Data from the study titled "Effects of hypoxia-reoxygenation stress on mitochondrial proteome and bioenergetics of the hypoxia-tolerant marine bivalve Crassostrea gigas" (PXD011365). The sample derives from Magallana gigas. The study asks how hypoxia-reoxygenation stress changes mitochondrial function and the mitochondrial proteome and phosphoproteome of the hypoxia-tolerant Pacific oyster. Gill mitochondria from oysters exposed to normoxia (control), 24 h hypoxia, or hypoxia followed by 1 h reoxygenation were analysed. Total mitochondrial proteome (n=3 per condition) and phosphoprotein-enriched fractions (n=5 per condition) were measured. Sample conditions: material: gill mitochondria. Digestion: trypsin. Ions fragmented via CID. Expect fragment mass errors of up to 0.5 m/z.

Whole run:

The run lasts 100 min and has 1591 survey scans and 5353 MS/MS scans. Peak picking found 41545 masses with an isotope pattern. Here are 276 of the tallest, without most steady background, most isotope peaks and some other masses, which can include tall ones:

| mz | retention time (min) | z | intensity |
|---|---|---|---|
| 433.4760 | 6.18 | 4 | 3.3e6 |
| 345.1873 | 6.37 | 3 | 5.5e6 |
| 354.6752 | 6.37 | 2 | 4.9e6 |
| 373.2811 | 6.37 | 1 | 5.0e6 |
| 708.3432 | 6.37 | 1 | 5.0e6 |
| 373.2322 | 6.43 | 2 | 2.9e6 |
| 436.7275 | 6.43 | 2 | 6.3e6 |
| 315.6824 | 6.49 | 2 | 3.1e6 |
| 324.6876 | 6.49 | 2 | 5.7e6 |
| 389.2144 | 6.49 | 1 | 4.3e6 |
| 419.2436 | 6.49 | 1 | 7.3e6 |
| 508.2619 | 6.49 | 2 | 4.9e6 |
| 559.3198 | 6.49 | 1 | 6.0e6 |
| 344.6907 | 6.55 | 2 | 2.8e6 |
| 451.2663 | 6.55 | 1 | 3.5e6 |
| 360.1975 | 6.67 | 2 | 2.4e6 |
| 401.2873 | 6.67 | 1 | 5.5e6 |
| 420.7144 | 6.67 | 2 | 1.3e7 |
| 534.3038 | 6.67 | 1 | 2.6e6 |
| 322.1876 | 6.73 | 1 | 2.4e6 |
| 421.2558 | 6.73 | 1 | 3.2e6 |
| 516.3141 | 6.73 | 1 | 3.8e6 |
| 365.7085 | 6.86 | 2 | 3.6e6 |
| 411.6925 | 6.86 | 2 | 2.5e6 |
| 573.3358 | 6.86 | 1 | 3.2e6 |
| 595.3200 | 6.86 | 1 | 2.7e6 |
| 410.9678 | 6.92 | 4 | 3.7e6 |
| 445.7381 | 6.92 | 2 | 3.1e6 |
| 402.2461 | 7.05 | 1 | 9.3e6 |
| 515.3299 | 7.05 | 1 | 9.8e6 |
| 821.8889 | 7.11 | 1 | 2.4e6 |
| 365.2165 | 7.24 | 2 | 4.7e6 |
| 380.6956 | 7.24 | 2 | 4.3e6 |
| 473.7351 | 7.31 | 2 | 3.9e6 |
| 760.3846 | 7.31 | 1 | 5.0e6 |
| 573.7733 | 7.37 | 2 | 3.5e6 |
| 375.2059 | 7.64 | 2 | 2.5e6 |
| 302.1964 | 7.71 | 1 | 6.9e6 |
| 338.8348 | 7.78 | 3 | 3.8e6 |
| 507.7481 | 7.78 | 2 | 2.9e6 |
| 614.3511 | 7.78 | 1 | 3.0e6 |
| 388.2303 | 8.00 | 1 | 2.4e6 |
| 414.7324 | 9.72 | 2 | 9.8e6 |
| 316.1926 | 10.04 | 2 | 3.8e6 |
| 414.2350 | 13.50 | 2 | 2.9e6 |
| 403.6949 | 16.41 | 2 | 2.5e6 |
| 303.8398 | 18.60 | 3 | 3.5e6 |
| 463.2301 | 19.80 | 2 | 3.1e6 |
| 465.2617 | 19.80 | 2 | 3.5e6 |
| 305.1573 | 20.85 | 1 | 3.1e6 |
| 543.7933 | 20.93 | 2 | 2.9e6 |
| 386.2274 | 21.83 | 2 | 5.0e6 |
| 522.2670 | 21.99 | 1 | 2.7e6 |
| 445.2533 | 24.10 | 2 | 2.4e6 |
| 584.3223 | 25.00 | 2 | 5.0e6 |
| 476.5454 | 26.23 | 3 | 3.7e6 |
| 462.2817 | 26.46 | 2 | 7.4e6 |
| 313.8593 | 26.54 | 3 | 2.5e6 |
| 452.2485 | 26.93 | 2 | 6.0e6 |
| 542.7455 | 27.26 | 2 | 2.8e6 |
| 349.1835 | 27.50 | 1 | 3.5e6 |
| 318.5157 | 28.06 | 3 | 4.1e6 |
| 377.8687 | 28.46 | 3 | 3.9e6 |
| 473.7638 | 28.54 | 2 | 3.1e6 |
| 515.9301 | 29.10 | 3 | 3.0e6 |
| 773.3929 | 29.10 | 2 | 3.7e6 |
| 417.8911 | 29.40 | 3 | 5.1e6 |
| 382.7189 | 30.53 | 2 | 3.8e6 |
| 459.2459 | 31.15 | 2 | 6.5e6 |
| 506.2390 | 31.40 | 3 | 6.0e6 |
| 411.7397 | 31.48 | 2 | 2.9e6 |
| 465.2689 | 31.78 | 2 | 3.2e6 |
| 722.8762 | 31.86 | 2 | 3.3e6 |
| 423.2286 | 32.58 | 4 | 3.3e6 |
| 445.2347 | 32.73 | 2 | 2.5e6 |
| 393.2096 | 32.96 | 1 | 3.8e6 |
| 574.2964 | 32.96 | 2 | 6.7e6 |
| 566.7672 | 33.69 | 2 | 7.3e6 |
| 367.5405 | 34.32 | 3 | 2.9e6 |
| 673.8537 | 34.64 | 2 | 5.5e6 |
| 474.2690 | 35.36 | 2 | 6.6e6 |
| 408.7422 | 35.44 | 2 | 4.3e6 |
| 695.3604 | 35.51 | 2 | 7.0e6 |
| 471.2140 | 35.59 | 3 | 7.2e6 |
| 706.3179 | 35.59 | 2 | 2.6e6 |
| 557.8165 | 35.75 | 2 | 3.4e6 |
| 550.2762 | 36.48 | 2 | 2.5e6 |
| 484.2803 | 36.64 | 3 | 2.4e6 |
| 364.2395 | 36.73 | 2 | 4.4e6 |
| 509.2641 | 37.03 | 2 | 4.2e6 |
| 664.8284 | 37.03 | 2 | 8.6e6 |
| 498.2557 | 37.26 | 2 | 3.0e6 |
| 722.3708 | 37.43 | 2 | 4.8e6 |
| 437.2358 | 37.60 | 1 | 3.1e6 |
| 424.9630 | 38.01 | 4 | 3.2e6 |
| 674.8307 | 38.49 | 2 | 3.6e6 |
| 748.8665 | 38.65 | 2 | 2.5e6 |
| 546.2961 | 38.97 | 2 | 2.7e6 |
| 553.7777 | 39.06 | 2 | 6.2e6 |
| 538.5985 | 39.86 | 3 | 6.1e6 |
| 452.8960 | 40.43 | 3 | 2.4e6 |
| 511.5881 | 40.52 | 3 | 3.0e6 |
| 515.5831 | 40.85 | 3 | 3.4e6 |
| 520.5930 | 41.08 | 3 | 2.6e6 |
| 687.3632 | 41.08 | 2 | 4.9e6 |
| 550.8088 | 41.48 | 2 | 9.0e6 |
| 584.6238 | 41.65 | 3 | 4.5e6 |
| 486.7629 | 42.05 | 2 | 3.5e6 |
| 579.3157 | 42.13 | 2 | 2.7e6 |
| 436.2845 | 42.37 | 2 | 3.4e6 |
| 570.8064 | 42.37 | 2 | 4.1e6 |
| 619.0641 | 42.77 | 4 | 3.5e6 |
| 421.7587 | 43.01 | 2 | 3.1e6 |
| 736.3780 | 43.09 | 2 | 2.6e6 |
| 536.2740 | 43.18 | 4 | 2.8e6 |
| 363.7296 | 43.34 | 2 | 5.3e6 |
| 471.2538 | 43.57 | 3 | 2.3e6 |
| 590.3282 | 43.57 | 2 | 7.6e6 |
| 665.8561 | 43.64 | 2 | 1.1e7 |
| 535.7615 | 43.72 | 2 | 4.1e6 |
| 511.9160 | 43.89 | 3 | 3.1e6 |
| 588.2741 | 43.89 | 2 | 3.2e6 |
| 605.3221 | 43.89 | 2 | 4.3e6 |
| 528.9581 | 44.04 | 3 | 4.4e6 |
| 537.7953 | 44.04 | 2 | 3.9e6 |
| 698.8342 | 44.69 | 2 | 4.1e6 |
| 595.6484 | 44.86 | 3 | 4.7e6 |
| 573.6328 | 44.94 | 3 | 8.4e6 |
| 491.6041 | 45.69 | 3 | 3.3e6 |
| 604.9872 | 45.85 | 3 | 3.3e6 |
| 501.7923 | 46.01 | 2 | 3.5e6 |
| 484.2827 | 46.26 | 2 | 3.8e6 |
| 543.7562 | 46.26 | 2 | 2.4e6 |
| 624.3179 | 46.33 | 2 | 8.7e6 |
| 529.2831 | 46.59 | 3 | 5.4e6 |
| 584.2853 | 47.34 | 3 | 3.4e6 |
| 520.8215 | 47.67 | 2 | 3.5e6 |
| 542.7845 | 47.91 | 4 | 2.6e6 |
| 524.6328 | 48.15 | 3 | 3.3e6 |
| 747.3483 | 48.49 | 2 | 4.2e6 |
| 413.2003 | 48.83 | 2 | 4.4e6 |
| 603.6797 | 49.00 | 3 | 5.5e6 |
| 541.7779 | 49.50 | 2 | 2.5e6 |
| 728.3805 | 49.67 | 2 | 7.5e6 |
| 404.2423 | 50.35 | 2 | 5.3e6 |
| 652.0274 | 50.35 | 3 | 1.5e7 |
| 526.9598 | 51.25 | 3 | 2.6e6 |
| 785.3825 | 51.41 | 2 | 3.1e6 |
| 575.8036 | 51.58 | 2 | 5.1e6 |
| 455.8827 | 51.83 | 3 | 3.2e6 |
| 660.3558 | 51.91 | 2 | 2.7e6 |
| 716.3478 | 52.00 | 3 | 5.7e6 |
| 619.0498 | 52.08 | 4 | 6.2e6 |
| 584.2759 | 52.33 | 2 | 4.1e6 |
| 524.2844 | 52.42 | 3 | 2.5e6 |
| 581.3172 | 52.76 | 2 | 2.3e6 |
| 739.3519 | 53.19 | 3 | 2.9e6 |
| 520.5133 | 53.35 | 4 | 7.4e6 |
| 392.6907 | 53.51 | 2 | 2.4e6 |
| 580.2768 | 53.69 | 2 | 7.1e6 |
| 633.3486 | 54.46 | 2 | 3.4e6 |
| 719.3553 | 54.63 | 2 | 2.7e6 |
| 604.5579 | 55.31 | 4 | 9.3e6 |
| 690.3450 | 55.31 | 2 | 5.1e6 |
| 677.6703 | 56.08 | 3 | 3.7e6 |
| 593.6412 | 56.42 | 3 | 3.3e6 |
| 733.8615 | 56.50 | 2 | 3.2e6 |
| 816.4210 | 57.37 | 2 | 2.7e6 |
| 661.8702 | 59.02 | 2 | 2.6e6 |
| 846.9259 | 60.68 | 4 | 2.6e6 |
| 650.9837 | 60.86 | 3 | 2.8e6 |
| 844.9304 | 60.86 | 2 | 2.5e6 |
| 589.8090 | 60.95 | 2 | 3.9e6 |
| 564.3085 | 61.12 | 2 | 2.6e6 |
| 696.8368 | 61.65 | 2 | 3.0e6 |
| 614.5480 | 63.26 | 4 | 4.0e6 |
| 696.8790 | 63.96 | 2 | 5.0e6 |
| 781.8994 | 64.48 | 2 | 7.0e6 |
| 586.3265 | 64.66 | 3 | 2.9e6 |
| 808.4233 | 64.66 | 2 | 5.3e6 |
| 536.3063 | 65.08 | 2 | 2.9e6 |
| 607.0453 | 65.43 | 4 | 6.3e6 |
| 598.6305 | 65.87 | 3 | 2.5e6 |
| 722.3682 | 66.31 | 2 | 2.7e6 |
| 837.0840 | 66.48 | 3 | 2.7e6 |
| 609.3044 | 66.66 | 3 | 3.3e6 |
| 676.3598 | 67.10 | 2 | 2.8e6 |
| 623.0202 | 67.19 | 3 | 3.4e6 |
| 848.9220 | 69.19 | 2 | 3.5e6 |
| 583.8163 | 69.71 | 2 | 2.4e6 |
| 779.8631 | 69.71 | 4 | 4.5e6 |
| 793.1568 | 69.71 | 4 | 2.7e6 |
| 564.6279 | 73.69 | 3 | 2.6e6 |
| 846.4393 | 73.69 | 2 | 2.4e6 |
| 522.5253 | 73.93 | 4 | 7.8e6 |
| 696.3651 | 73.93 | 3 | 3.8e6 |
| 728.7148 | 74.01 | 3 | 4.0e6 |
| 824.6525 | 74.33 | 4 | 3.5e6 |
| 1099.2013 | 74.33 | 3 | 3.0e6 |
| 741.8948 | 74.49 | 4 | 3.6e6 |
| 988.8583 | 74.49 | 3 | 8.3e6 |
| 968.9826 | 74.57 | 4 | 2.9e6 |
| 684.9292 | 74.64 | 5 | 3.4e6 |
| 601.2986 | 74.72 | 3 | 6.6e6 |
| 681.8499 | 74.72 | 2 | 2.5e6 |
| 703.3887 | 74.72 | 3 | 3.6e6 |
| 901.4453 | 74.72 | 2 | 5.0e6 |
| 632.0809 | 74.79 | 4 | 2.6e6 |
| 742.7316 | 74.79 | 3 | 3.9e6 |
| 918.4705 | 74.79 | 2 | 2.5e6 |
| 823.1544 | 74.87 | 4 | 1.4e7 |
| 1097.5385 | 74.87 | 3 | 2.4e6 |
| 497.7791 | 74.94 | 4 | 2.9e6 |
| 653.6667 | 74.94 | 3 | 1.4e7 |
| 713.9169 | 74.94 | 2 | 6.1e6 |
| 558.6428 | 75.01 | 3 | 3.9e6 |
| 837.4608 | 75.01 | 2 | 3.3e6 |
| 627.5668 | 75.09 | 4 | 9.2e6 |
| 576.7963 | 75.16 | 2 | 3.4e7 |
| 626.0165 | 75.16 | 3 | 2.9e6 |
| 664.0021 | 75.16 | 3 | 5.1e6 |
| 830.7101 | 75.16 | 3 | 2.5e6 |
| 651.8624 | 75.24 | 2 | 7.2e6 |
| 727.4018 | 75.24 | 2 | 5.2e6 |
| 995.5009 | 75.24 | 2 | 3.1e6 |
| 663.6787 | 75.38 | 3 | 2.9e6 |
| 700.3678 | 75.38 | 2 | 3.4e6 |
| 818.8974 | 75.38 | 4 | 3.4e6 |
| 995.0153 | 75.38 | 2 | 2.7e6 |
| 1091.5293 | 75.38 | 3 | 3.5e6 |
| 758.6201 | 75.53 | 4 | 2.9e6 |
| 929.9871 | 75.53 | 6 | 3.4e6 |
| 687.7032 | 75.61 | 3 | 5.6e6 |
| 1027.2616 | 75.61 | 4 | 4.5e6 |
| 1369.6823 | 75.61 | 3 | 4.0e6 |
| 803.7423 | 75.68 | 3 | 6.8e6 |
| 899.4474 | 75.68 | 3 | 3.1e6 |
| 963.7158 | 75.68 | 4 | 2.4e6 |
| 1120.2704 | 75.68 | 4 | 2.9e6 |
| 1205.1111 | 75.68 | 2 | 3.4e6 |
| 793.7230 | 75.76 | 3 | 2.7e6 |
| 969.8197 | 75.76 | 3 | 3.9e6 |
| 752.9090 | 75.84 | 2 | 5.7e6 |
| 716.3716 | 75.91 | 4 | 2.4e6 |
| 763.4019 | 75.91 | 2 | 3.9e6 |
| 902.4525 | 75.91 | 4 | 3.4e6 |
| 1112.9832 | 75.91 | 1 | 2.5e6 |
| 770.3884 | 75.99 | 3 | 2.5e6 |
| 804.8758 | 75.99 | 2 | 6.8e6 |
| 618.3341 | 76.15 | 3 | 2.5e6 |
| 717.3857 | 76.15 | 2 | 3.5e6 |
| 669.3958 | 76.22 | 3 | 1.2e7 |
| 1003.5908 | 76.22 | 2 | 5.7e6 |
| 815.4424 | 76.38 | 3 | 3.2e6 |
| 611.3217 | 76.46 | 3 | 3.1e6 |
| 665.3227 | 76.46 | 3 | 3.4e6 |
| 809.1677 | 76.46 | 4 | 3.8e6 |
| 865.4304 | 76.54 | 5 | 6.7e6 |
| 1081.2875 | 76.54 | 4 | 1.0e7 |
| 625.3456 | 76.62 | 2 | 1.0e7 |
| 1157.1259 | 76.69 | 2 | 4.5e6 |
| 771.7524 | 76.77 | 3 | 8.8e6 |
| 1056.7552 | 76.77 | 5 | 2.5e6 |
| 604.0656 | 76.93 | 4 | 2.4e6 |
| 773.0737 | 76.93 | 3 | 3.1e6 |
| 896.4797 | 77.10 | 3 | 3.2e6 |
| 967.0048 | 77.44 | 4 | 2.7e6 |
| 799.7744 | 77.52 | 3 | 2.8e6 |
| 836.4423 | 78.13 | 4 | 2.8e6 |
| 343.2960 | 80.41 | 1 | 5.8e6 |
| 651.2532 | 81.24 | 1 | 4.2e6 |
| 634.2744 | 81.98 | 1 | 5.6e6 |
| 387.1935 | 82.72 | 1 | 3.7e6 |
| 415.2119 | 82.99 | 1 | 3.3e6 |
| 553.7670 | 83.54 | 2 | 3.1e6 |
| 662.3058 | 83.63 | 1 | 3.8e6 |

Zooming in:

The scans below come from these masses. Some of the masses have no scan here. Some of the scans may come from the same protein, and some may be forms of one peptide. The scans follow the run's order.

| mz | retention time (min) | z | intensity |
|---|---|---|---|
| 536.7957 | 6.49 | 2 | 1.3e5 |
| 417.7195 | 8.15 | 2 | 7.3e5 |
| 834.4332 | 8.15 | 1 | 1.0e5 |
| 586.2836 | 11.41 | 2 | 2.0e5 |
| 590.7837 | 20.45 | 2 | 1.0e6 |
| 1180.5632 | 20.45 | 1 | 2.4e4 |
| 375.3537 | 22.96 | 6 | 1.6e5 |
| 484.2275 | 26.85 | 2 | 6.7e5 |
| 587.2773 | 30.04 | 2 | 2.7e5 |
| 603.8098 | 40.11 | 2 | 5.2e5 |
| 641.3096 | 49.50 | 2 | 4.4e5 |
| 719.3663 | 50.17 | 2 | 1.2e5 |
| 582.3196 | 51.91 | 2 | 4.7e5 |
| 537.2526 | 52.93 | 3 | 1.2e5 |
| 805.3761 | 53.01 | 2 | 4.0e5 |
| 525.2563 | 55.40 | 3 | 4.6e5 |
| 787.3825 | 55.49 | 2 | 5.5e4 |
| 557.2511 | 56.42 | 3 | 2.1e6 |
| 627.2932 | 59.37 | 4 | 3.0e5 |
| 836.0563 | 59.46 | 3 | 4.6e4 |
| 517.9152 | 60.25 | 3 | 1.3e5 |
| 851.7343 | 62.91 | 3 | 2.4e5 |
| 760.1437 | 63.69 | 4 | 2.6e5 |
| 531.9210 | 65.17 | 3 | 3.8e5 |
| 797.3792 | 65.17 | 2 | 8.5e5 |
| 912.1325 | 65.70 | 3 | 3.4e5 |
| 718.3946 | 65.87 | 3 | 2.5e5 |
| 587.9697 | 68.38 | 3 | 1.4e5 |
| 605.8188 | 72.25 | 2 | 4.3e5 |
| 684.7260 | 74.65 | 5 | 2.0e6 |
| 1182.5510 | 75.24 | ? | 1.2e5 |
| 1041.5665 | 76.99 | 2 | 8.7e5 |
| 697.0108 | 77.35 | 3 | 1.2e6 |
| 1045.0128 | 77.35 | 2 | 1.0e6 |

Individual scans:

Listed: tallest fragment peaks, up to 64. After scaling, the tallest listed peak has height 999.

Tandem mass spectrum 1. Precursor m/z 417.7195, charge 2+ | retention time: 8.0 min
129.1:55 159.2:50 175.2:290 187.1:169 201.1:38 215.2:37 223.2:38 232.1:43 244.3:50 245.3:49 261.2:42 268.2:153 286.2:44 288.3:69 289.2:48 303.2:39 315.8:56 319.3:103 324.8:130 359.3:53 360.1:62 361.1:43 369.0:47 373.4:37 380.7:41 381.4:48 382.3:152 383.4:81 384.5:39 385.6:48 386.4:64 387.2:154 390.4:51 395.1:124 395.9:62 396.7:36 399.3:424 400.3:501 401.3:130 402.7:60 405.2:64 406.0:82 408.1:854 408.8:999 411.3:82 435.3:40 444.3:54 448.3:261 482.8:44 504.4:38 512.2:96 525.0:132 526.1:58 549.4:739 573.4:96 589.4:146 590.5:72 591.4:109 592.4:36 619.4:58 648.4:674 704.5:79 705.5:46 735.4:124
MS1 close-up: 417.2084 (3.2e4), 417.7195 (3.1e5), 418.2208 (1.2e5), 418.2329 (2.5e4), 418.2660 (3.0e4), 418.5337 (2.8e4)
Peak identities:
ion	m/z
y1	175.2
y2	232.1
y3	319.3
y4	448.3
y5	549.4
y6	648.4
y6++	324.8
y7	735.4
b2	187.1
b3	286.2
b4	387.2
y2-NH3	215.2
b3-H2O	268.2
a2	159.2
parent-H2O++	408.8
Proposed peptide: VSVTESGR
Confidence in the match: confident

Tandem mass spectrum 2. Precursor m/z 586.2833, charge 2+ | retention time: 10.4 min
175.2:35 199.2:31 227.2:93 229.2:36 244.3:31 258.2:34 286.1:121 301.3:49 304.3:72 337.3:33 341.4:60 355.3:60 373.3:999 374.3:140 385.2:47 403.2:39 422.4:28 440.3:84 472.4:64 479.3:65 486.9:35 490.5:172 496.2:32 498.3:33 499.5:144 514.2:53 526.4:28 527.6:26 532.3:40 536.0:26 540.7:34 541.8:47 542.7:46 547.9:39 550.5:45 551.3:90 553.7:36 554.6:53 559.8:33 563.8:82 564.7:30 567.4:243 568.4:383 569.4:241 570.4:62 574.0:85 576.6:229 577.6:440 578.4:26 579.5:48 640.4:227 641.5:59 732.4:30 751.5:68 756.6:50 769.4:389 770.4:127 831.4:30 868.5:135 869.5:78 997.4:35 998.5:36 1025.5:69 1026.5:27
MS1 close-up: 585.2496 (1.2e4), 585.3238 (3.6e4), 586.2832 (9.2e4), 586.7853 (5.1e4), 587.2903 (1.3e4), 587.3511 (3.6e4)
Peak identities:
ion	m/z
y3	341.4
y4	440.3
y5	569.4
y6	640.4
y7	769.4
y8	868.5
y9++	499.5
b2	175.2
b3	304.3
b4	403.2
b5	532.3
b7	732.4
b8	831.4
b10	1025.5
y4-H2O	422.4
y5-H2O	551.3
y9-H2O++	490.5
b3-H2O	286.1
b5-H2O	514.2
parent-H2O++	577.6
y5 isotope	570.4
y6 isotope	641.5
y7 isotope	770.4
y8 isotope	869.5
b10 isotope	1026.5
Proposed peptide: SSEVEAEVGHK
Confidence in the match: confident

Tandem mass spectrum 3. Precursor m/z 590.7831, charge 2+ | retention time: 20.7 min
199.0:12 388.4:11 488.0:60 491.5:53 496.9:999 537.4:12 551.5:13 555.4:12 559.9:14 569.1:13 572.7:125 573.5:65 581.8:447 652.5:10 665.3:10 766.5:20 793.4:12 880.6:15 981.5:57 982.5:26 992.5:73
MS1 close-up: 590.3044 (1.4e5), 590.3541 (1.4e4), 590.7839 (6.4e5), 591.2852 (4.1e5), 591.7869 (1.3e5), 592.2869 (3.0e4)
Peak identities:
ion	m/z
y3	388.4
y4	551.5
y6	766.5
y8	992.5
y8++	496.9
b7	793.4
y8-H2O++	488.0
parent-H2O++	581.8
Proposed peptide: STPENTYNVR
Confidence in the match: confident

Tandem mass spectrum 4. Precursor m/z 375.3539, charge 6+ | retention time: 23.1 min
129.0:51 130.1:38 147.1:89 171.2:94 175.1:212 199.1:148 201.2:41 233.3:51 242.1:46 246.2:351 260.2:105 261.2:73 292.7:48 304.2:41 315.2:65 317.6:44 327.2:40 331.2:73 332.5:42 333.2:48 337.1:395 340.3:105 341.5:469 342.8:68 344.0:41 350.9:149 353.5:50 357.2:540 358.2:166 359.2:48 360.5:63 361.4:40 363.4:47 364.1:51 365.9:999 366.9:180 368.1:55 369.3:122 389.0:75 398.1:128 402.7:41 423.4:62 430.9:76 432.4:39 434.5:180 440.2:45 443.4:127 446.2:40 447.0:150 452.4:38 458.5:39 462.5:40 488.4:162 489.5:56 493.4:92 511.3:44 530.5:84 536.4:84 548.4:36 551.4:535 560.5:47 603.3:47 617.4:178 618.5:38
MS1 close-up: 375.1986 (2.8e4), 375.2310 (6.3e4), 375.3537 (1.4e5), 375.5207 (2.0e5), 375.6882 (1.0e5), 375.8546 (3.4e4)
Peak identities: no assignments
Proposed peptide: unidentified

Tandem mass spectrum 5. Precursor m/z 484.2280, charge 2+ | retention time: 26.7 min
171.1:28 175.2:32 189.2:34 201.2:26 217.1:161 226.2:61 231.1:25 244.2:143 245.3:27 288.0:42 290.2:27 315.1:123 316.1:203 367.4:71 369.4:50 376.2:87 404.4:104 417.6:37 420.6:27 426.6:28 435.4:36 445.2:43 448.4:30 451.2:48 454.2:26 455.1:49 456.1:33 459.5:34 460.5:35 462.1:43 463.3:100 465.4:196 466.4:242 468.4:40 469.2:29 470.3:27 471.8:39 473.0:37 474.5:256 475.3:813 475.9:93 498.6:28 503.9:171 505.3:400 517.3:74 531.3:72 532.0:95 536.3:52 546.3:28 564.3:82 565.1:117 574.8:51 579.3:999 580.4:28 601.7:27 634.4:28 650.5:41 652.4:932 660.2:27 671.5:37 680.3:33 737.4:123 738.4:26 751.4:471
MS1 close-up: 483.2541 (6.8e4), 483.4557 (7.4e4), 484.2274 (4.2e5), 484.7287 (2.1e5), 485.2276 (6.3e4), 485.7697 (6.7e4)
Peak identities:
ion	m/z
y1	175.2
y2	290.2
y3	404.4
y4	505.3
y5	652.4
y6	751.4
y6++	376.2
b2	217.1
b3	316.1
b4	463.3
b5	564.3
y4-H2O++	244.2
y5-H2O	634.4
b4-H2O	445.2
b5-H2O	546.3
a2	189.2
parent-H2O++	475.3
Proposed peptide: TDVFTNDR
Confidence in the match: confident

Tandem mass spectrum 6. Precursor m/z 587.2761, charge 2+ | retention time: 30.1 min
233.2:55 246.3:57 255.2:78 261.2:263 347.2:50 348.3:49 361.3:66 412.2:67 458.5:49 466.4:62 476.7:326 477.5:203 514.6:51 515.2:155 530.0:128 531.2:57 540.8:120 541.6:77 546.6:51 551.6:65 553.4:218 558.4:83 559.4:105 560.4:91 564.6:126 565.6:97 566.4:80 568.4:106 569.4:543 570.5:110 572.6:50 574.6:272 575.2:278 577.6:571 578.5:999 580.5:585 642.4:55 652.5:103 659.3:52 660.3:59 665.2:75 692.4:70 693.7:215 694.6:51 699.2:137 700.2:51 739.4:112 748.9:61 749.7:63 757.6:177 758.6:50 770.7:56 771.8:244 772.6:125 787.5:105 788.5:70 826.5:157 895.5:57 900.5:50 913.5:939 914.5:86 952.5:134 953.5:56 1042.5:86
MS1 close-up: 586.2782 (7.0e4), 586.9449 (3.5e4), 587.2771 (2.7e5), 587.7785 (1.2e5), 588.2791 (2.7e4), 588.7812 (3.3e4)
Peak identities:
ion	m/z
y2	246.3
y4	466.4
y5	553.4
y6	652.5
y7	739.4
y8	826.5
y9	913.5
y10	1042.5
b2	261.2
y9-H2O	895.5
a2	233.2
parent-H2O++	578.5
y9 isotope	914.5
Proposed peptide: MESSSVSGYVK
Confidence in the match: confident

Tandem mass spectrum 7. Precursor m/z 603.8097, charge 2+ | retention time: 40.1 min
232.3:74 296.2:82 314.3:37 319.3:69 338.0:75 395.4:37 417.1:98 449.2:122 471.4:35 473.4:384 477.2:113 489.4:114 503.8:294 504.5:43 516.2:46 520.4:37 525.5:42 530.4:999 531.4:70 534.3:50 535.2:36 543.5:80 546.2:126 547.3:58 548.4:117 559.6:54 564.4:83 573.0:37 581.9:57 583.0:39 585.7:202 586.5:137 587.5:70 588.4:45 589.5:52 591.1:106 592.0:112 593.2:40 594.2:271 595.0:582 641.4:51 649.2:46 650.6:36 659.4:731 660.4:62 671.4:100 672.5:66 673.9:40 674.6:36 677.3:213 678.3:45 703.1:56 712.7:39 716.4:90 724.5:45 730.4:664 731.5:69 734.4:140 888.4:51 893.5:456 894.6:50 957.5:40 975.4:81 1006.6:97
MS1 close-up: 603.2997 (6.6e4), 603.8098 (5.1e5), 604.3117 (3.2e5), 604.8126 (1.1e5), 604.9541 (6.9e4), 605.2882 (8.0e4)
Peak identities:
ion	m/z
y2	232.3
y3	319.3
y5	473.4
y6	530.4
y7	659.4
y8	730.4
y9	893.5
y10	1006.6
y10++	503.8
b3	314.3
b5	548.4
b7	734.4
b9	888.4
b10	975.4
y7-H2O	641.4
b3-H2O	296.2
b7-H2O	716.4
b10-H2O	957.5
a4	449.2
a5	520.4
parent-H2O++	595.0
y7 isotope	660.4
y8 isotope	731.5
y9 isotope	894.6
Proposed peptide: LSLYAEGPGSGR
Confidence in the match: confident

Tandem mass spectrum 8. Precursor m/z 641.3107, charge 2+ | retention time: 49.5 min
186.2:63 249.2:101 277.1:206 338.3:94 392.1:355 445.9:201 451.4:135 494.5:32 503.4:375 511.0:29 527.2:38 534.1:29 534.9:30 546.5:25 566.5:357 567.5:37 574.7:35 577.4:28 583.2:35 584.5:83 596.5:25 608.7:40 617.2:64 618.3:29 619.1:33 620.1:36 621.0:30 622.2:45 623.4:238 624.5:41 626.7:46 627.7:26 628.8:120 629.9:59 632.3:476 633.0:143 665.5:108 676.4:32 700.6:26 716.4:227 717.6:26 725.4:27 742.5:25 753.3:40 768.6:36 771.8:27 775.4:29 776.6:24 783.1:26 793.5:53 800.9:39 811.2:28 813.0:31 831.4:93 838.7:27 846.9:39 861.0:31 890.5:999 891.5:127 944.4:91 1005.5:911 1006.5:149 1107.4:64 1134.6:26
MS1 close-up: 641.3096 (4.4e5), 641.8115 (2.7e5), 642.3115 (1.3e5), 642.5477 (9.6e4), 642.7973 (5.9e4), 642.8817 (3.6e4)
Peak identities:
ion	m/z
y2	338.3
y3	451.4
y4	566.5
y5	665.5
y6	793.5
y7	890.5
y7++	445.9
y8	1005.5
y8++	503.4
y9	1134.6
b2	277.1
b3	392.1
b5	617.2
b6	716.4
b7	831.4
b8	944.4
y6-H2O	775.4
a2	249.2
parent-H2O++	632.3
y4 isotope	567.5
b5 isotope	618.3
b6 isotope	717.6
y7 isotope	891.5
y8 isotope	1006.5
Proposed peptide: FEDPQVDLYR
Confidence in the match: confident

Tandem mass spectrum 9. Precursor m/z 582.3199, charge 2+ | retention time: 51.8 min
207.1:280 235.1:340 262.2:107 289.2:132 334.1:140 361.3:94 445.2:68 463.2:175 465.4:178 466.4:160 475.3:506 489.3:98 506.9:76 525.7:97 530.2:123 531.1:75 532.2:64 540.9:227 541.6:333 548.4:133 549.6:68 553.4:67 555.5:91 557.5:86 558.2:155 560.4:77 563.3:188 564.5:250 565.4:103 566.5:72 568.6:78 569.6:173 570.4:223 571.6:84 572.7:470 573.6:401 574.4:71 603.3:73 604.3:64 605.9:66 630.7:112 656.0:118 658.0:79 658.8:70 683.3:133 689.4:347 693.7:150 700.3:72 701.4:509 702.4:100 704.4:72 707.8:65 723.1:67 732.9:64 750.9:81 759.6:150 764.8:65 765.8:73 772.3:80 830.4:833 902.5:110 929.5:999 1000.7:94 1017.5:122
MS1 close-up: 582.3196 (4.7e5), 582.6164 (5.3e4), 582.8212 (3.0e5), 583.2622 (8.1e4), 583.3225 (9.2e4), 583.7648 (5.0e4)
Peak identities:
ion	m/z
y2	262.2
y3	361.3
y4	475.3
y6	701.4
y7	830.4
y8	929.5
y8++	465.4
y9	1000.7
b2	235.1
b3	334.1
b4	463.2
b6	689.4
b8	902.5
b9	1017.5
b4-H2O	445.2
b5-H2O	558.2
a2	207.1
y6 isotope	702.4
Proposed peptide: YAVELINVDK
Confidence in the match: confident

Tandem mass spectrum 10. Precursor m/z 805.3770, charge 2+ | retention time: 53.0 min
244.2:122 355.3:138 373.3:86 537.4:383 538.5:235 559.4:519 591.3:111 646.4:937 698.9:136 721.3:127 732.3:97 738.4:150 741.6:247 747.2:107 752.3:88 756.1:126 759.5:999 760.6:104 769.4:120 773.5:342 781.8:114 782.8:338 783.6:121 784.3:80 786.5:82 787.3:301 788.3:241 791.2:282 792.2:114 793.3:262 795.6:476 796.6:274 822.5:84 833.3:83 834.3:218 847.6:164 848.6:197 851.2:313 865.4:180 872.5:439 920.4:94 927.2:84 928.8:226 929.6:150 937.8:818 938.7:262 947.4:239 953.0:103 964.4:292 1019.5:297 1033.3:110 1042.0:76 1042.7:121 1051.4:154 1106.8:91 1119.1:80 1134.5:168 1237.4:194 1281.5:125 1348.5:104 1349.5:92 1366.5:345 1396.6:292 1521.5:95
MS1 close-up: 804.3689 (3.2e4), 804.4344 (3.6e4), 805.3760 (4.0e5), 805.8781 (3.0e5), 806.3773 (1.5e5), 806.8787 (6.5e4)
Peak identities:
ion	m/z
y2	244.2
y3	373.3
y5	559.4
y6	646.4
y7	759.5
y8	872.5
y9	1019.5
y10	1134.5
y11	1281.5
y12	1396.6
y12++	698.9
y13++	756.1
b5	591.3
b6	738.4
b7	851.2
b8	964.4
b9	1051.4
b11	1237.4
b12	1366.5
b6-NH3	721.3
b7-H2O	833.3
b7-NH3	834.3
b8-NH3	947.4
b12-H2O	1348.5
y7 isotope	760.6
Proposed peptide: VNDM[Oxidation]DFILSGEEPK
Confidence in the match: confident

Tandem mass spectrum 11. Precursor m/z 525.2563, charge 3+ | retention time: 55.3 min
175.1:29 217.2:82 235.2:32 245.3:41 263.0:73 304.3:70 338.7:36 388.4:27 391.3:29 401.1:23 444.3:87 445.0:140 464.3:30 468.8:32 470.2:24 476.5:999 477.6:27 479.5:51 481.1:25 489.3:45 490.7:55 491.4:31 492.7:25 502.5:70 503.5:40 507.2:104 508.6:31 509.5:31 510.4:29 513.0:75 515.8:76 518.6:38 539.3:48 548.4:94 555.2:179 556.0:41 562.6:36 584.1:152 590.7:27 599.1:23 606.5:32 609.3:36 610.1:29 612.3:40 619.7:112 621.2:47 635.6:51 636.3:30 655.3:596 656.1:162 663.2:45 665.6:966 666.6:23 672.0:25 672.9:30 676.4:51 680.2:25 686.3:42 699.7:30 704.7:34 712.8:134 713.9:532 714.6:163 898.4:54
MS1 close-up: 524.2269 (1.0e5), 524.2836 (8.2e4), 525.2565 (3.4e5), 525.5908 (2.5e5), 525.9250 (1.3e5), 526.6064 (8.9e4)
Peak identities:
ion	m/z
y1	175.1
y2	304.3
y4	548.4
y5	676.4
y6++	388.4
y7++	445.0
y8++	502.5
y9++	584.1
y10++	665.6
y10+++	444.3
y11++	713.9
y11+++	476.5
b2	245.3
b5	686.3
b7	898.4
a2 or y3++	217.2
Proposed peptide: FPYYDIVKDEER
Confidence in the match: confident

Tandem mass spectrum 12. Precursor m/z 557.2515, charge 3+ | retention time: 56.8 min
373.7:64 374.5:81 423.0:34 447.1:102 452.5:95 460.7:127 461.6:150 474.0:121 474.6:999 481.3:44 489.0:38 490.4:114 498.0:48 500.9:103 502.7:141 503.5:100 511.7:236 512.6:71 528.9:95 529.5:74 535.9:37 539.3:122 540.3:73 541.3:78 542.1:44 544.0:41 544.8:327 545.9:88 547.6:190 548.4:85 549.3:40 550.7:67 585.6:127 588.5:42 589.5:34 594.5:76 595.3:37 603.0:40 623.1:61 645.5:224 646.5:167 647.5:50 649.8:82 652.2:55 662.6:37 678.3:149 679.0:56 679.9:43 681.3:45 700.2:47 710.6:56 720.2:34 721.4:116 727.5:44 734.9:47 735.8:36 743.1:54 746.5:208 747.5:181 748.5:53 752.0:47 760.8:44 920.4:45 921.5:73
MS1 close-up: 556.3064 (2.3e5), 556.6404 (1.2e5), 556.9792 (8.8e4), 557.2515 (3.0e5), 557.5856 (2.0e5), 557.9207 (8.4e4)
Peak identities: no assignments
Proposed peptide: not identified

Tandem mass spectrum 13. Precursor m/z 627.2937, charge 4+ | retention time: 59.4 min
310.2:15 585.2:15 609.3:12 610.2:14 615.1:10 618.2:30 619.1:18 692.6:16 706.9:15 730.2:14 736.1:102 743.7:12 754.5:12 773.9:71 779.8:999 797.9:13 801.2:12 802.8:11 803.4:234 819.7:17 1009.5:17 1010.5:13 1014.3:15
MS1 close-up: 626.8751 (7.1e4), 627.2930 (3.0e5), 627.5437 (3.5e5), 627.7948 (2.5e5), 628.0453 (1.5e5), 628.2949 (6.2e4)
Peak identities:
ion	m/z
y17+++	736.1
y18+++	779.8
y19+++	803.4
Proposed peptide: VAMSKFDQDTFIDYDKYEYK
Confidence in the match: fairly confident

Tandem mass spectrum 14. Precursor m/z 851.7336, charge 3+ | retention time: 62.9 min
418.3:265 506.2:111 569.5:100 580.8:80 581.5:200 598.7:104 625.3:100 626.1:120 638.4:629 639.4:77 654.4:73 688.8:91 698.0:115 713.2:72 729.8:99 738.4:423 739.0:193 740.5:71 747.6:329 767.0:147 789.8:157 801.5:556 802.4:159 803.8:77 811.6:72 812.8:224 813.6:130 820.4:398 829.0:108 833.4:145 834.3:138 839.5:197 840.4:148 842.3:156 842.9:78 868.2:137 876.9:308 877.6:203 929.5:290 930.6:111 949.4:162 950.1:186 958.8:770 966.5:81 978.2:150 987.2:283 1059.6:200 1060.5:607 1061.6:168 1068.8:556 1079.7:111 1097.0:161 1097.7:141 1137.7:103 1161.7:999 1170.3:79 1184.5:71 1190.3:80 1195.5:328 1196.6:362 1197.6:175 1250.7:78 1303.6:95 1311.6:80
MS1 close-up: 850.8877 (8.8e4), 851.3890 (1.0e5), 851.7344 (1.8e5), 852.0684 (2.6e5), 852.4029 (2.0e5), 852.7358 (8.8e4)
Peak identities:
ion	m/z
y4	418.3
y5	581.5
y6	638.4
y7	801.5
y8	929.5
y9	1060.5
y12	1303.6
y20++	1170.3
b9	1137.7
b9++	569.5
b10	1250.7
b10++	626.1
b11++	654.4
b12++	698.0
b13++	747.6
b14++	812.8
b15++	876.9
b16++	958.8
b17++	987.2
b18++	1068.8
b19++	1097.0
b20++	1161.7
b21++	1190.3
y19-H2O++	1079.7
b14-H2O++	803.8
b15-H2O++	868.2
b17-H2O++	978.2
b18-H2O++	1059.6
y6 isotope	639.4
y7 isotope	802.4
y8 isotope	930.6
y9 isotope	1061.6
Proposed peptide: LTYNRNPYDIGSVMQYGYGEGR
Confidence in the match: confident

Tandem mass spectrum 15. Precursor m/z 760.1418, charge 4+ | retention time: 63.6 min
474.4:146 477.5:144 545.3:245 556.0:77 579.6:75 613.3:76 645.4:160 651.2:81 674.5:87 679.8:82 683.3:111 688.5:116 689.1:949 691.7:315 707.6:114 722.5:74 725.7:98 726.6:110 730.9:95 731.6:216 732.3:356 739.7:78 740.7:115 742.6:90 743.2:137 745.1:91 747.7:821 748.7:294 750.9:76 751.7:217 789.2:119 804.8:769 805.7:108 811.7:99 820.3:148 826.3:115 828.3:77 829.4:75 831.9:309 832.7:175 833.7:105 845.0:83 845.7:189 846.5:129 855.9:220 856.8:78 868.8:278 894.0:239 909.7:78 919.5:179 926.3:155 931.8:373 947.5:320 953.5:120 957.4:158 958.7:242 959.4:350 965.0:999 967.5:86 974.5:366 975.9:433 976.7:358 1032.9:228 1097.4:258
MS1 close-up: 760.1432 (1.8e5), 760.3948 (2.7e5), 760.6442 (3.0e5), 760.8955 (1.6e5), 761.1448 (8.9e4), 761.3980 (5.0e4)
Peak identities:
ion	m/z
y4	474.4
y5	545.3
y6	674.5
y7	731.6
y8	845.7
y9	974.5
b6	726.6
b8	953.5
b8++	477.5
b12++	691.7
b14++	804.8
b15+++	556.0
b16++	868.8
b16+++	579.6
b17++	919.5
b17+++	613.3
b18++	975.9
b19++	1032.9
b19+++	689.1
b20++	1097.4
b23+++	831.9
b26+++	931.8
y8 isotope	846.5
Proposed peptide: FRGHLDNISNNLLIGATNIENGEANNVK
Confidence in the match: confident

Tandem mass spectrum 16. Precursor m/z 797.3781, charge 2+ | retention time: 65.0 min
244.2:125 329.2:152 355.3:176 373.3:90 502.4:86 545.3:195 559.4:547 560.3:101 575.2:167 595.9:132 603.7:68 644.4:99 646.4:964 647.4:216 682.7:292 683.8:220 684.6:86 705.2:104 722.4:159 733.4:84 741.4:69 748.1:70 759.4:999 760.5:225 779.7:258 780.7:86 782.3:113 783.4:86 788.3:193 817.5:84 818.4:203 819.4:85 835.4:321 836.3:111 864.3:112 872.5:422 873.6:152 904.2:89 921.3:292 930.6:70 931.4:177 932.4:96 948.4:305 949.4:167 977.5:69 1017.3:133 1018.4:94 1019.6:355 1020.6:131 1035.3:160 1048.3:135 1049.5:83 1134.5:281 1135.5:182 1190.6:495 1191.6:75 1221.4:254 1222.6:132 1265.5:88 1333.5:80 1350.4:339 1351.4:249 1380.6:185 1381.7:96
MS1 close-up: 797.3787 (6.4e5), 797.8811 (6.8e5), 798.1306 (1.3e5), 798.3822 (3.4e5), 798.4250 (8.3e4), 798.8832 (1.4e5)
Relative to scan 10, this peptide measures about 16.00 Da lighter. Recurring here: scan 10's y2, y3, y5, y6, y7, y8, y9 and y10. Shifted by that mass: that scan's b5 to 575.2, b6 to 722.4, b7 to 835.4, b8 to 948.4, b9 to 1035.3.
Peak identities:
ion	m/z
y2	244.2
y3	373.3
y4	502.4
y5	559.4
y6	646.4
y7	759.4
y8	872.5
y9	1019.6
y10	1134.5
y11	1265.5
y12	1380.6
y13++	748.1
b3	329.2
b5	575.2
b6	722.4
b7	835.4
b8	948.4
b9	1035.3
b11	1221.4
b12	1350.4
y3-H2O	355.3
y7-H2O	741.4
b6-NH3	705.2
b7-H2O	817.5
b7-NH3	818.4
b8-H2O	930.6
b8-NH3	931.4
parent-H2O++	788.3
y5 isotope	560.3
y6 isotope	647.4
y7 isotope	760.5
b7-NH3 isotope	819.4
b7 isotope	836.3
y8 isotope	873.6
b8-NH3 isotope	932.4
b8 isotope	949.4
y9 isotope	1020.6
y10 isotope	1135.5
b11 isotope	1222.6
b12 isotope	1351.4
y12 isotope	1381.7
Proposed peptide: VNDMDFILSGEEPK
Confidence in the match: confident

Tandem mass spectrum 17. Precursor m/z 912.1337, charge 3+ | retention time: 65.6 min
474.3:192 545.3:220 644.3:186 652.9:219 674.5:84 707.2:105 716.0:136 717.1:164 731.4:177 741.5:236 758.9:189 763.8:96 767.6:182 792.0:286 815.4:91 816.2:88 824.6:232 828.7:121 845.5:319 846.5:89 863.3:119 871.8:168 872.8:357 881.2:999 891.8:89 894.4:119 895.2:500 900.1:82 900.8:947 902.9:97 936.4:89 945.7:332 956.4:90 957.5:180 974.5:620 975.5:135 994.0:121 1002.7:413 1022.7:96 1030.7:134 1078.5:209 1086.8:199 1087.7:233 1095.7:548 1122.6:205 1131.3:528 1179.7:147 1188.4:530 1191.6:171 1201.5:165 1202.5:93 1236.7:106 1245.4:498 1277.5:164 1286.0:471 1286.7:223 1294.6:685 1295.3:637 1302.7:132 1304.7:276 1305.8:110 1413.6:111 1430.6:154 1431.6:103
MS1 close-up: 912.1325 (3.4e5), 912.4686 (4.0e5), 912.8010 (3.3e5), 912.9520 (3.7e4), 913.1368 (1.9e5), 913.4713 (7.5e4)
Relative to scan 15, this peptide measures about 303.16 Da lighter. Shared peaks include scan 15's y4, y5, y7, y8 and y9. Shifted by that mass, divided by the ion's charge: that scan's b14++ to 652.9 (b12++ here), b16++ to 717.1 (b14++ here), b17++ to 767.6 (b15++ here), b18++ to 824.6 (b16++ here), b19++ to 881.2 (b17++ here).
Peak identities:
ion	m/z
y4	474.3
y5	545.3
y7	731.4
y8	845.5
y9	974.5
y10	1087.7
y11	1201.5
y12	1302.7
y14	1430.6
y14++	716.0
b10	1078.5
b11	1191.6
b12	1304.7
b12++	652.9
b14++	717.1
b15++	767.6
b16++	824.6
b17++	881.2
b18++	945.7
b19++	1002.7
b21++	1095.7
b22++	1131.3
b23++	1188.4
b24++	1245.4
b25++	1294.6
y9-H2O	956.4
y9-NH3	957.5
b12-H2O	1286.7
b16-H2O++	815.4
y8 isotope	846.5
y9 isotope	975.5
y11 isotope	1202.5
b12 isotope	1305.8
y14 isotope	1431.6
Proposed peptide: GHLDNISNNLLIGATNIENGEANNVK
Confidence in the match: confident

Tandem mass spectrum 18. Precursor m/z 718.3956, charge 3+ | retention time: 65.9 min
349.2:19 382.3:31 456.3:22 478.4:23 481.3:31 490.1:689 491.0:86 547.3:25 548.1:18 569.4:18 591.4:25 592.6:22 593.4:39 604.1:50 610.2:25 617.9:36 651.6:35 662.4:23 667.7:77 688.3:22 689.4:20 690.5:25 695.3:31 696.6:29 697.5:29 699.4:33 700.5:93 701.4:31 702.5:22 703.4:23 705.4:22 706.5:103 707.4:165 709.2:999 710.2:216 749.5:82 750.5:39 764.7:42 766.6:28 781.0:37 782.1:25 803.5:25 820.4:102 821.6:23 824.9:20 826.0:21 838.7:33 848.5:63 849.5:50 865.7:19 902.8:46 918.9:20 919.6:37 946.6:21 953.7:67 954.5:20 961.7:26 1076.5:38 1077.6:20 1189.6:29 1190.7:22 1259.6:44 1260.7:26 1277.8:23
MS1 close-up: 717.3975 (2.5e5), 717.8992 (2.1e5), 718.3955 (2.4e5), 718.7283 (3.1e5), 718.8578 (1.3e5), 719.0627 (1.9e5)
Peak identities:
ion	m/z
y3	349.2
y4	478.4
y5	593.4
y6	707.4
y7	820.4
y8	919.6
b13++	667.7
b16++	838.7
b18++	946.6
y7-NH3	803.5
y7 isotope	821.6
Proposed peptide: IGLVKPGVPMEIVLNDESSR
Confidence in the match: fairly confident

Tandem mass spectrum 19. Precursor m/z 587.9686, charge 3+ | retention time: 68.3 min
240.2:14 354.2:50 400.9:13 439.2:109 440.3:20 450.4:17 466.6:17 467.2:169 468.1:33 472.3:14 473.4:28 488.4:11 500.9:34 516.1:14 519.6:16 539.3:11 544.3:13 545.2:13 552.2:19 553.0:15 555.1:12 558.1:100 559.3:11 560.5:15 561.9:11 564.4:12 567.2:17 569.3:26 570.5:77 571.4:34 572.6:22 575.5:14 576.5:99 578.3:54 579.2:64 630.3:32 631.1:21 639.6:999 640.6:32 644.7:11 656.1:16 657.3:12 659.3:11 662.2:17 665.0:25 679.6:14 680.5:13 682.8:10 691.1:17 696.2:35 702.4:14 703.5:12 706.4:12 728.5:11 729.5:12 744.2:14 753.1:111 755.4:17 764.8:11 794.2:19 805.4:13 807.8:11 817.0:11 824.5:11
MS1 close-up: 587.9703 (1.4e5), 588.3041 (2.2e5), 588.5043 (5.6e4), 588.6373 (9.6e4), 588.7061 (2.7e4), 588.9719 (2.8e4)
Peak identities:
ion	m/z
y8++	500.9
y9++	558.1
y10++	639.6
y11++	696.2
y12++	753.1
b3-H2O	354.2
b4-H2O	467.2
Proposed peptide: EQNIYNTVFHEVIR
Confidence in the match: confident

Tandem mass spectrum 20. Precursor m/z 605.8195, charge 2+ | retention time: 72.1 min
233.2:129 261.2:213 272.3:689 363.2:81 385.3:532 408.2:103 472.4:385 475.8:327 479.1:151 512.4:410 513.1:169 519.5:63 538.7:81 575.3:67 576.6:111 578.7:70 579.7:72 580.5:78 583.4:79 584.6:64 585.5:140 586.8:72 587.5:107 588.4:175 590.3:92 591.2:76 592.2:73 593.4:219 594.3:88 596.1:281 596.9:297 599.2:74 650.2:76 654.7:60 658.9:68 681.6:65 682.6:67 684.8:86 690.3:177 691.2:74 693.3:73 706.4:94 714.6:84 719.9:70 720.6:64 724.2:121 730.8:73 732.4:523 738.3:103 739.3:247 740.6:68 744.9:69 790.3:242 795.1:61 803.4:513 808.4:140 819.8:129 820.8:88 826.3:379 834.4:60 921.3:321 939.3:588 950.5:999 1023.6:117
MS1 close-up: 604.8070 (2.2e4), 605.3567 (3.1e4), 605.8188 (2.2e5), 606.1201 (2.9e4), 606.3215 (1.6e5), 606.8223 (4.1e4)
Peak identities:
ion	m/z
y2	272.3
y3	385.3
y4	472.4
y6	732.4
y7	803.4
y8	950.5
y8++	475.8
b2	261.2
b3	408.2
b6	739.3
b7	826.3
b5-H2O	590.3
b7-H2O	808.4
a2	233.2
parent-H2O++	596.9
Proposed peptide: FLFAEMSLPR
Confidence in the match: confident

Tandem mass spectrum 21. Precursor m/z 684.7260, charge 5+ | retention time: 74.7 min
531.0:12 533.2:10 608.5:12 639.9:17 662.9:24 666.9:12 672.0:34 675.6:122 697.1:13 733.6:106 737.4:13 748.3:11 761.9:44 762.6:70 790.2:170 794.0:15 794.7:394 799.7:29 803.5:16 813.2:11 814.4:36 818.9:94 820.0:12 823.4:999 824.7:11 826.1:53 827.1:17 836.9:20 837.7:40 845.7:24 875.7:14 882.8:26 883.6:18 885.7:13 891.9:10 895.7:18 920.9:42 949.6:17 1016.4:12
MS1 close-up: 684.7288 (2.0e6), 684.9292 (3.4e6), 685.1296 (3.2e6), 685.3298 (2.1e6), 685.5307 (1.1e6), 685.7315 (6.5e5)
Peak identities:
ion	m/z
y14++	826.1
y20+++	799.7
y22+++	882.8
Proposed peptide: MDEDGILHLDRVEFVFEKEGPPEESTWSK
Confidence in the match: fairly confident

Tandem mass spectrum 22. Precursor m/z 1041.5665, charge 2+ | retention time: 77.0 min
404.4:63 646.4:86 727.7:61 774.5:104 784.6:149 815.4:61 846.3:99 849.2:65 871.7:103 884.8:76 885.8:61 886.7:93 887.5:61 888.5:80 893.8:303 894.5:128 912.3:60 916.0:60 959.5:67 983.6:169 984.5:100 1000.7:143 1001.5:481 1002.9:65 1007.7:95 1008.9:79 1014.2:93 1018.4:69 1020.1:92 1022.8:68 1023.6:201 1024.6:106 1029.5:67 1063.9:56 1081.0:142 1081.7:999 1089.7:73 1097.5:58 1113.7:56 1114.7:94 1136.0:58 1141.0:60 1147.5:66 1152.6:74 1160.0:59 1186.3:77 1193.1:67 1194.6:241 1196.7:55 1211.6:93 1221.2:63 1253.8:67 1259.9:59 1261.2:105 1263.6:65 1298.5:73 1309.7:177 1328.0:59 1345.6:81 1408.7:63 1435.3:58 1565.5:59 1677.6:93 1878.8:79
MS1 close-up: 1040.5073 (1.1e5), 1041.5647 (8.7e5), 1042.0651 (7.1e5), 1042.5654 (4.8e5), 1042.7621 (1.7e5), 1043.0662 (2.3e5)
Peak identities:
ion	m/z
y7	727.7
y8	784.6
y9	871.7
y11	1081.7
y12	1194.6
y13	1309.7
y14	1408.7
y17++	886.7
b7	888.5
b8	1001.5
b10	1211.6
b11	1298.5
b17	1878.8
y11-H2O	1063.9
b8-H2O	983.6
a5 or y13-H2O++	646.4
Proposed peptide: YFFTDVDLPLSGPLSIIGK
Confidence in the match: confident

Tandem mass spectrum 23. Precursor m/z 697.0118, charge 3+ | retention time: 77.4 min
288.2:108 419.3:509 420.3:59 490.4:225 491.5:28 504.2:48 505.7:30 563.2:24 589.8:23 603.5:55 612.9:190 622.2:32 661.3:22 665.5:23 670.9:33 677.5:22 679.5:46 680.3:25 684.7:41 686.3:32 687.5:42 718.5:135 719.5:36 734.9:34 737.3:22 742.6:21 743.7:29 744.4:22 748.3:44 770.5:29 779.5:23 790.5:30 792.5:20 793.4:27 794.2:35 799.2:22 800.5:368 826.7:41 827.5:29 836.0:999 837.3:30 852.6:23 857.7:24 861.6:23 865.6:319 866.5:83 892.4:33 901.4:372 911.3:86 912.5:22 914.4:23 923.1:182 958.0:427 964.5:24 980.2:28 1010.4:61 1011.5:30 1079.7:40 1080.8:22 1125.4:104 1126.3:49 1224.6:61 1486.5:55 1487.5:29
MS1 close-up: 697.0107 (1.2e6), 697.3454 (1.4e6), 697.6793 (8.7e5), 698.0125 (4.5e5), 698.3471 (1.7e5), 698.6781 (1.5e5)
Peak identities:
ion	m/z
y10	1010.4
y10++	505.7
y11	1125.4
y11++	563.2
y12	1224.6
y12++	612.9
b8	865.6
b9	964.5
b10	1079.7
b16++	857.7
b17++	901.4
b19++	958.0
b4-H2O	490.4
b4-H2O isotope	491.5
b8 isotope	866.5
y10 isotope	1011.5
b10 isotope	1080.8
y11 isotope	1126.3
Proposed peptide: EKYSSAKAVDGLFETSSGGR
Confidence in the match: confident

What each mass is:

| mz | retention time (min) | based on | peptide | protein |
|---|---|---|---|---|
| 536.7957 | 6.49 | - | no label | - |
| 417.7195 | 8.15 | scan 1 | VSVTESGR | Metalloendopeptidase (A0A8W8NYR4) |
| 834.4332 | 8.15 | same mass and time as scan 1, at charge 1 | VSVTESGR | Metalloendopeptidase (A0A8W8NYR4) |
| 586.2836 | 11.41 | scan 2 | SSEVEAEVGHK | Metalloendopeptidase (A0A8W8NYR4) |
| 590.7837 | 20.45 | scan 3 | STPENTYNVR | Kielin/chordin-like protein (K1QX78) |
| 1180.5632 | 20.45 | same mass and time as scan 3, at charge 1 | STPENTYNVR | Kielin/chordin-like protein (K1QX78) |
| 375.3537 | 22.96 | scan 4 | no label | - |
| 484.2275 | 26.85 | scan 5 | TDVFTNDR | Hypoxia up-regulated protein 1 (K1QBF7) |
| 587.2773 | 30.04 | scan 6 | MESSSVSGYVK | Superoxide dismutase copper/zinc binding domain-containing protein (A0A8W8ILA4) |
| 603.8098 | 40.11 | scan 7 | LSLYAEGPGSGR | Metalloendopeptidase (A0A8W8NYR4) |
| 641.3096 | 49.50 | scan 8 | FEDPQVDLYR | Hypoxia up-regulated protein 1 (K1QBF7) |
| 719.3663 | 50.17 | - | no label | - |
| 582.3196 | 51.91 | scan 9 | YAVELINVDK | Sema domain-containing protein (A0A8W8LTF4) |
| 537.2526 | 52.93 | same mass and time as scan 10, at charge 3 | VNDM[Oxidation]DFILSGEEPK | Kielin/chordin-like protein (K1QX78) |
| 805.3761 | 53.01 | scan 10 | VNDM[Oxidation]DFILSGEEPK | Kielin/chordin-like protein (K1QX78) |
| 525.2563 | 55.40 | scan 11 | FPYYDIVKDEER | Hypoxia up-regulated protein 1 (K1QBF7) |
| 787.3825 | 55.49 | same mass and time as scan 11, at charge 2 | FPYYDIVKDEER | Hypoxia up-regulated protein 1 (K1QBF7) |
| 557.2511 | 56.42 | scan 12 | no label | - |
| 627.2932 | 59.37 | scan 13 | VAMSKFDQDTFIDYDKYEYK | Aconitate hydratase, mitochondrial (A0A8W8JSN8) |
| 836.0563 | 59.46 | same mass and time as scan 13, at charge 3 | VAMSKFDQDTFIDYDKYEYK | Aconitate hydratase, mitochondrial (A0A8W8JSN8) |
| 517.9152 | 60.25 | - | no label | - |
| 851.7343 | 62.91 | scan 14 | LTYNRNPYDIGSVMQYGYGEGR | Metalloendopeptidase (A0A8W8NYR4) |
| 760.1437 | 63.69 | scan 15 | FRGHLDNISNNLLIGATNIENGEANNVK | Aconitate hydratase, mitochondrial (A0A8W8JSN8) |
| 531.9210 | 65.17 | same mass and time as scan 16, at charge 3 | VNDMDFILSGEEPK | Kielin/chordin-like protein (K1QX78) |
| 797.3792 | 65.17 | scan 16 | VNDMDFILSGEEPK | Kielin/chordin-like protein (K1QX78) |
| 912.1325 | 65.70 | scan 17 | GHLDNISNNLLIGATNIENGEANNVK | Aconitate hydratase, mitochondrial (A0A8W8JSN8) |
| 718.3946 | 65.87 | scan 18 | IGLVKPGVPMEIVLNDESSR | Hypoxia up-regulated protein 1 (K1QBF7) |
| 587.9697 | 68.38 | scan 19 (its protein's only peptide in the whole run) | EQNIYNTVFHEVIR | Uncharacterized protein (K1P7Z9) (rests on one peptide) |
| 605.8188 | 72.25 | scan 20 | FLFAEMSLPR | Metalloendopeptidase (A0A8W8NYR4) |
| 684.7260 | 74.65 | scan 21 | MDEDGILHLDRVEFVFEKEGPPEESTWSK | Hypoxia up-regulated protein 1 (K1QBF7) |
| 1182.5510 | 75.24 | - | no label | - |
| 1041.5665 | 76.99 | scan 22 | YFFTDVDLPLSGPLSIIGK | Superoxide dismutase copper/zinc binding domain-containing protein (A0A8W8ILA4) |
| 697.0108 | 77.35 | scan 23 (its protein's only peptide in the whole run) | EKYSSAKAVDGLFETSSGGR | Uncharacterized protein (K1RB57) (rests on one peptide) |
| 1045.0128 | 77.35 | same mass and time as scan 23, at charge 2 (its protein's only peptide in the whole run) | EKYSSAKAVDGLFETSSGGR | Uncharacterized protein (K1RB57) (rests on one peptide) |

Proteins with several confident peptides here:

- Scans 1, 2, 7, 14 and 20: 5 peptides of Metalloendopeptidase (A0A8W8NYR4, Magallana gigas). These scans cover residues 186-196, 276-297, 593-602, 637-648 and 999-1006 of its 1139 residues.
- Scans 3, 10 and 16: 2 peptides of Kielin/chordin-like protein (CGI_10022619, K1QX78, Magallana gigas). These scans cover residues 298-321 of its 468 residues.
- Scans 5, 8, 11, 18 and 21: 5 peptides of Hypoxia up-regulated protein 1 (CGI_10027129, K1QBF7, Magallana gigas). These scans cover residues 51-70, 112-121, 124-135, 302-309 and 550-578 of its 1022 residues.
- Scans 6 and 22: 2 peptides of Superoxide dismutase copper/zinc binding domain-containing protein (A0A8W8ILA4, Magallana gigas). These scans cover residues 552-570 and 605-615 of its 1022 residues.
- Scans 13, 15 and 17: 3 peptides of Aconitate hydratase, mitochondrial (A0A8W8JSN8, Magallana gigas). These scans cover residues 33-52 and 607-634 of its 783 residues.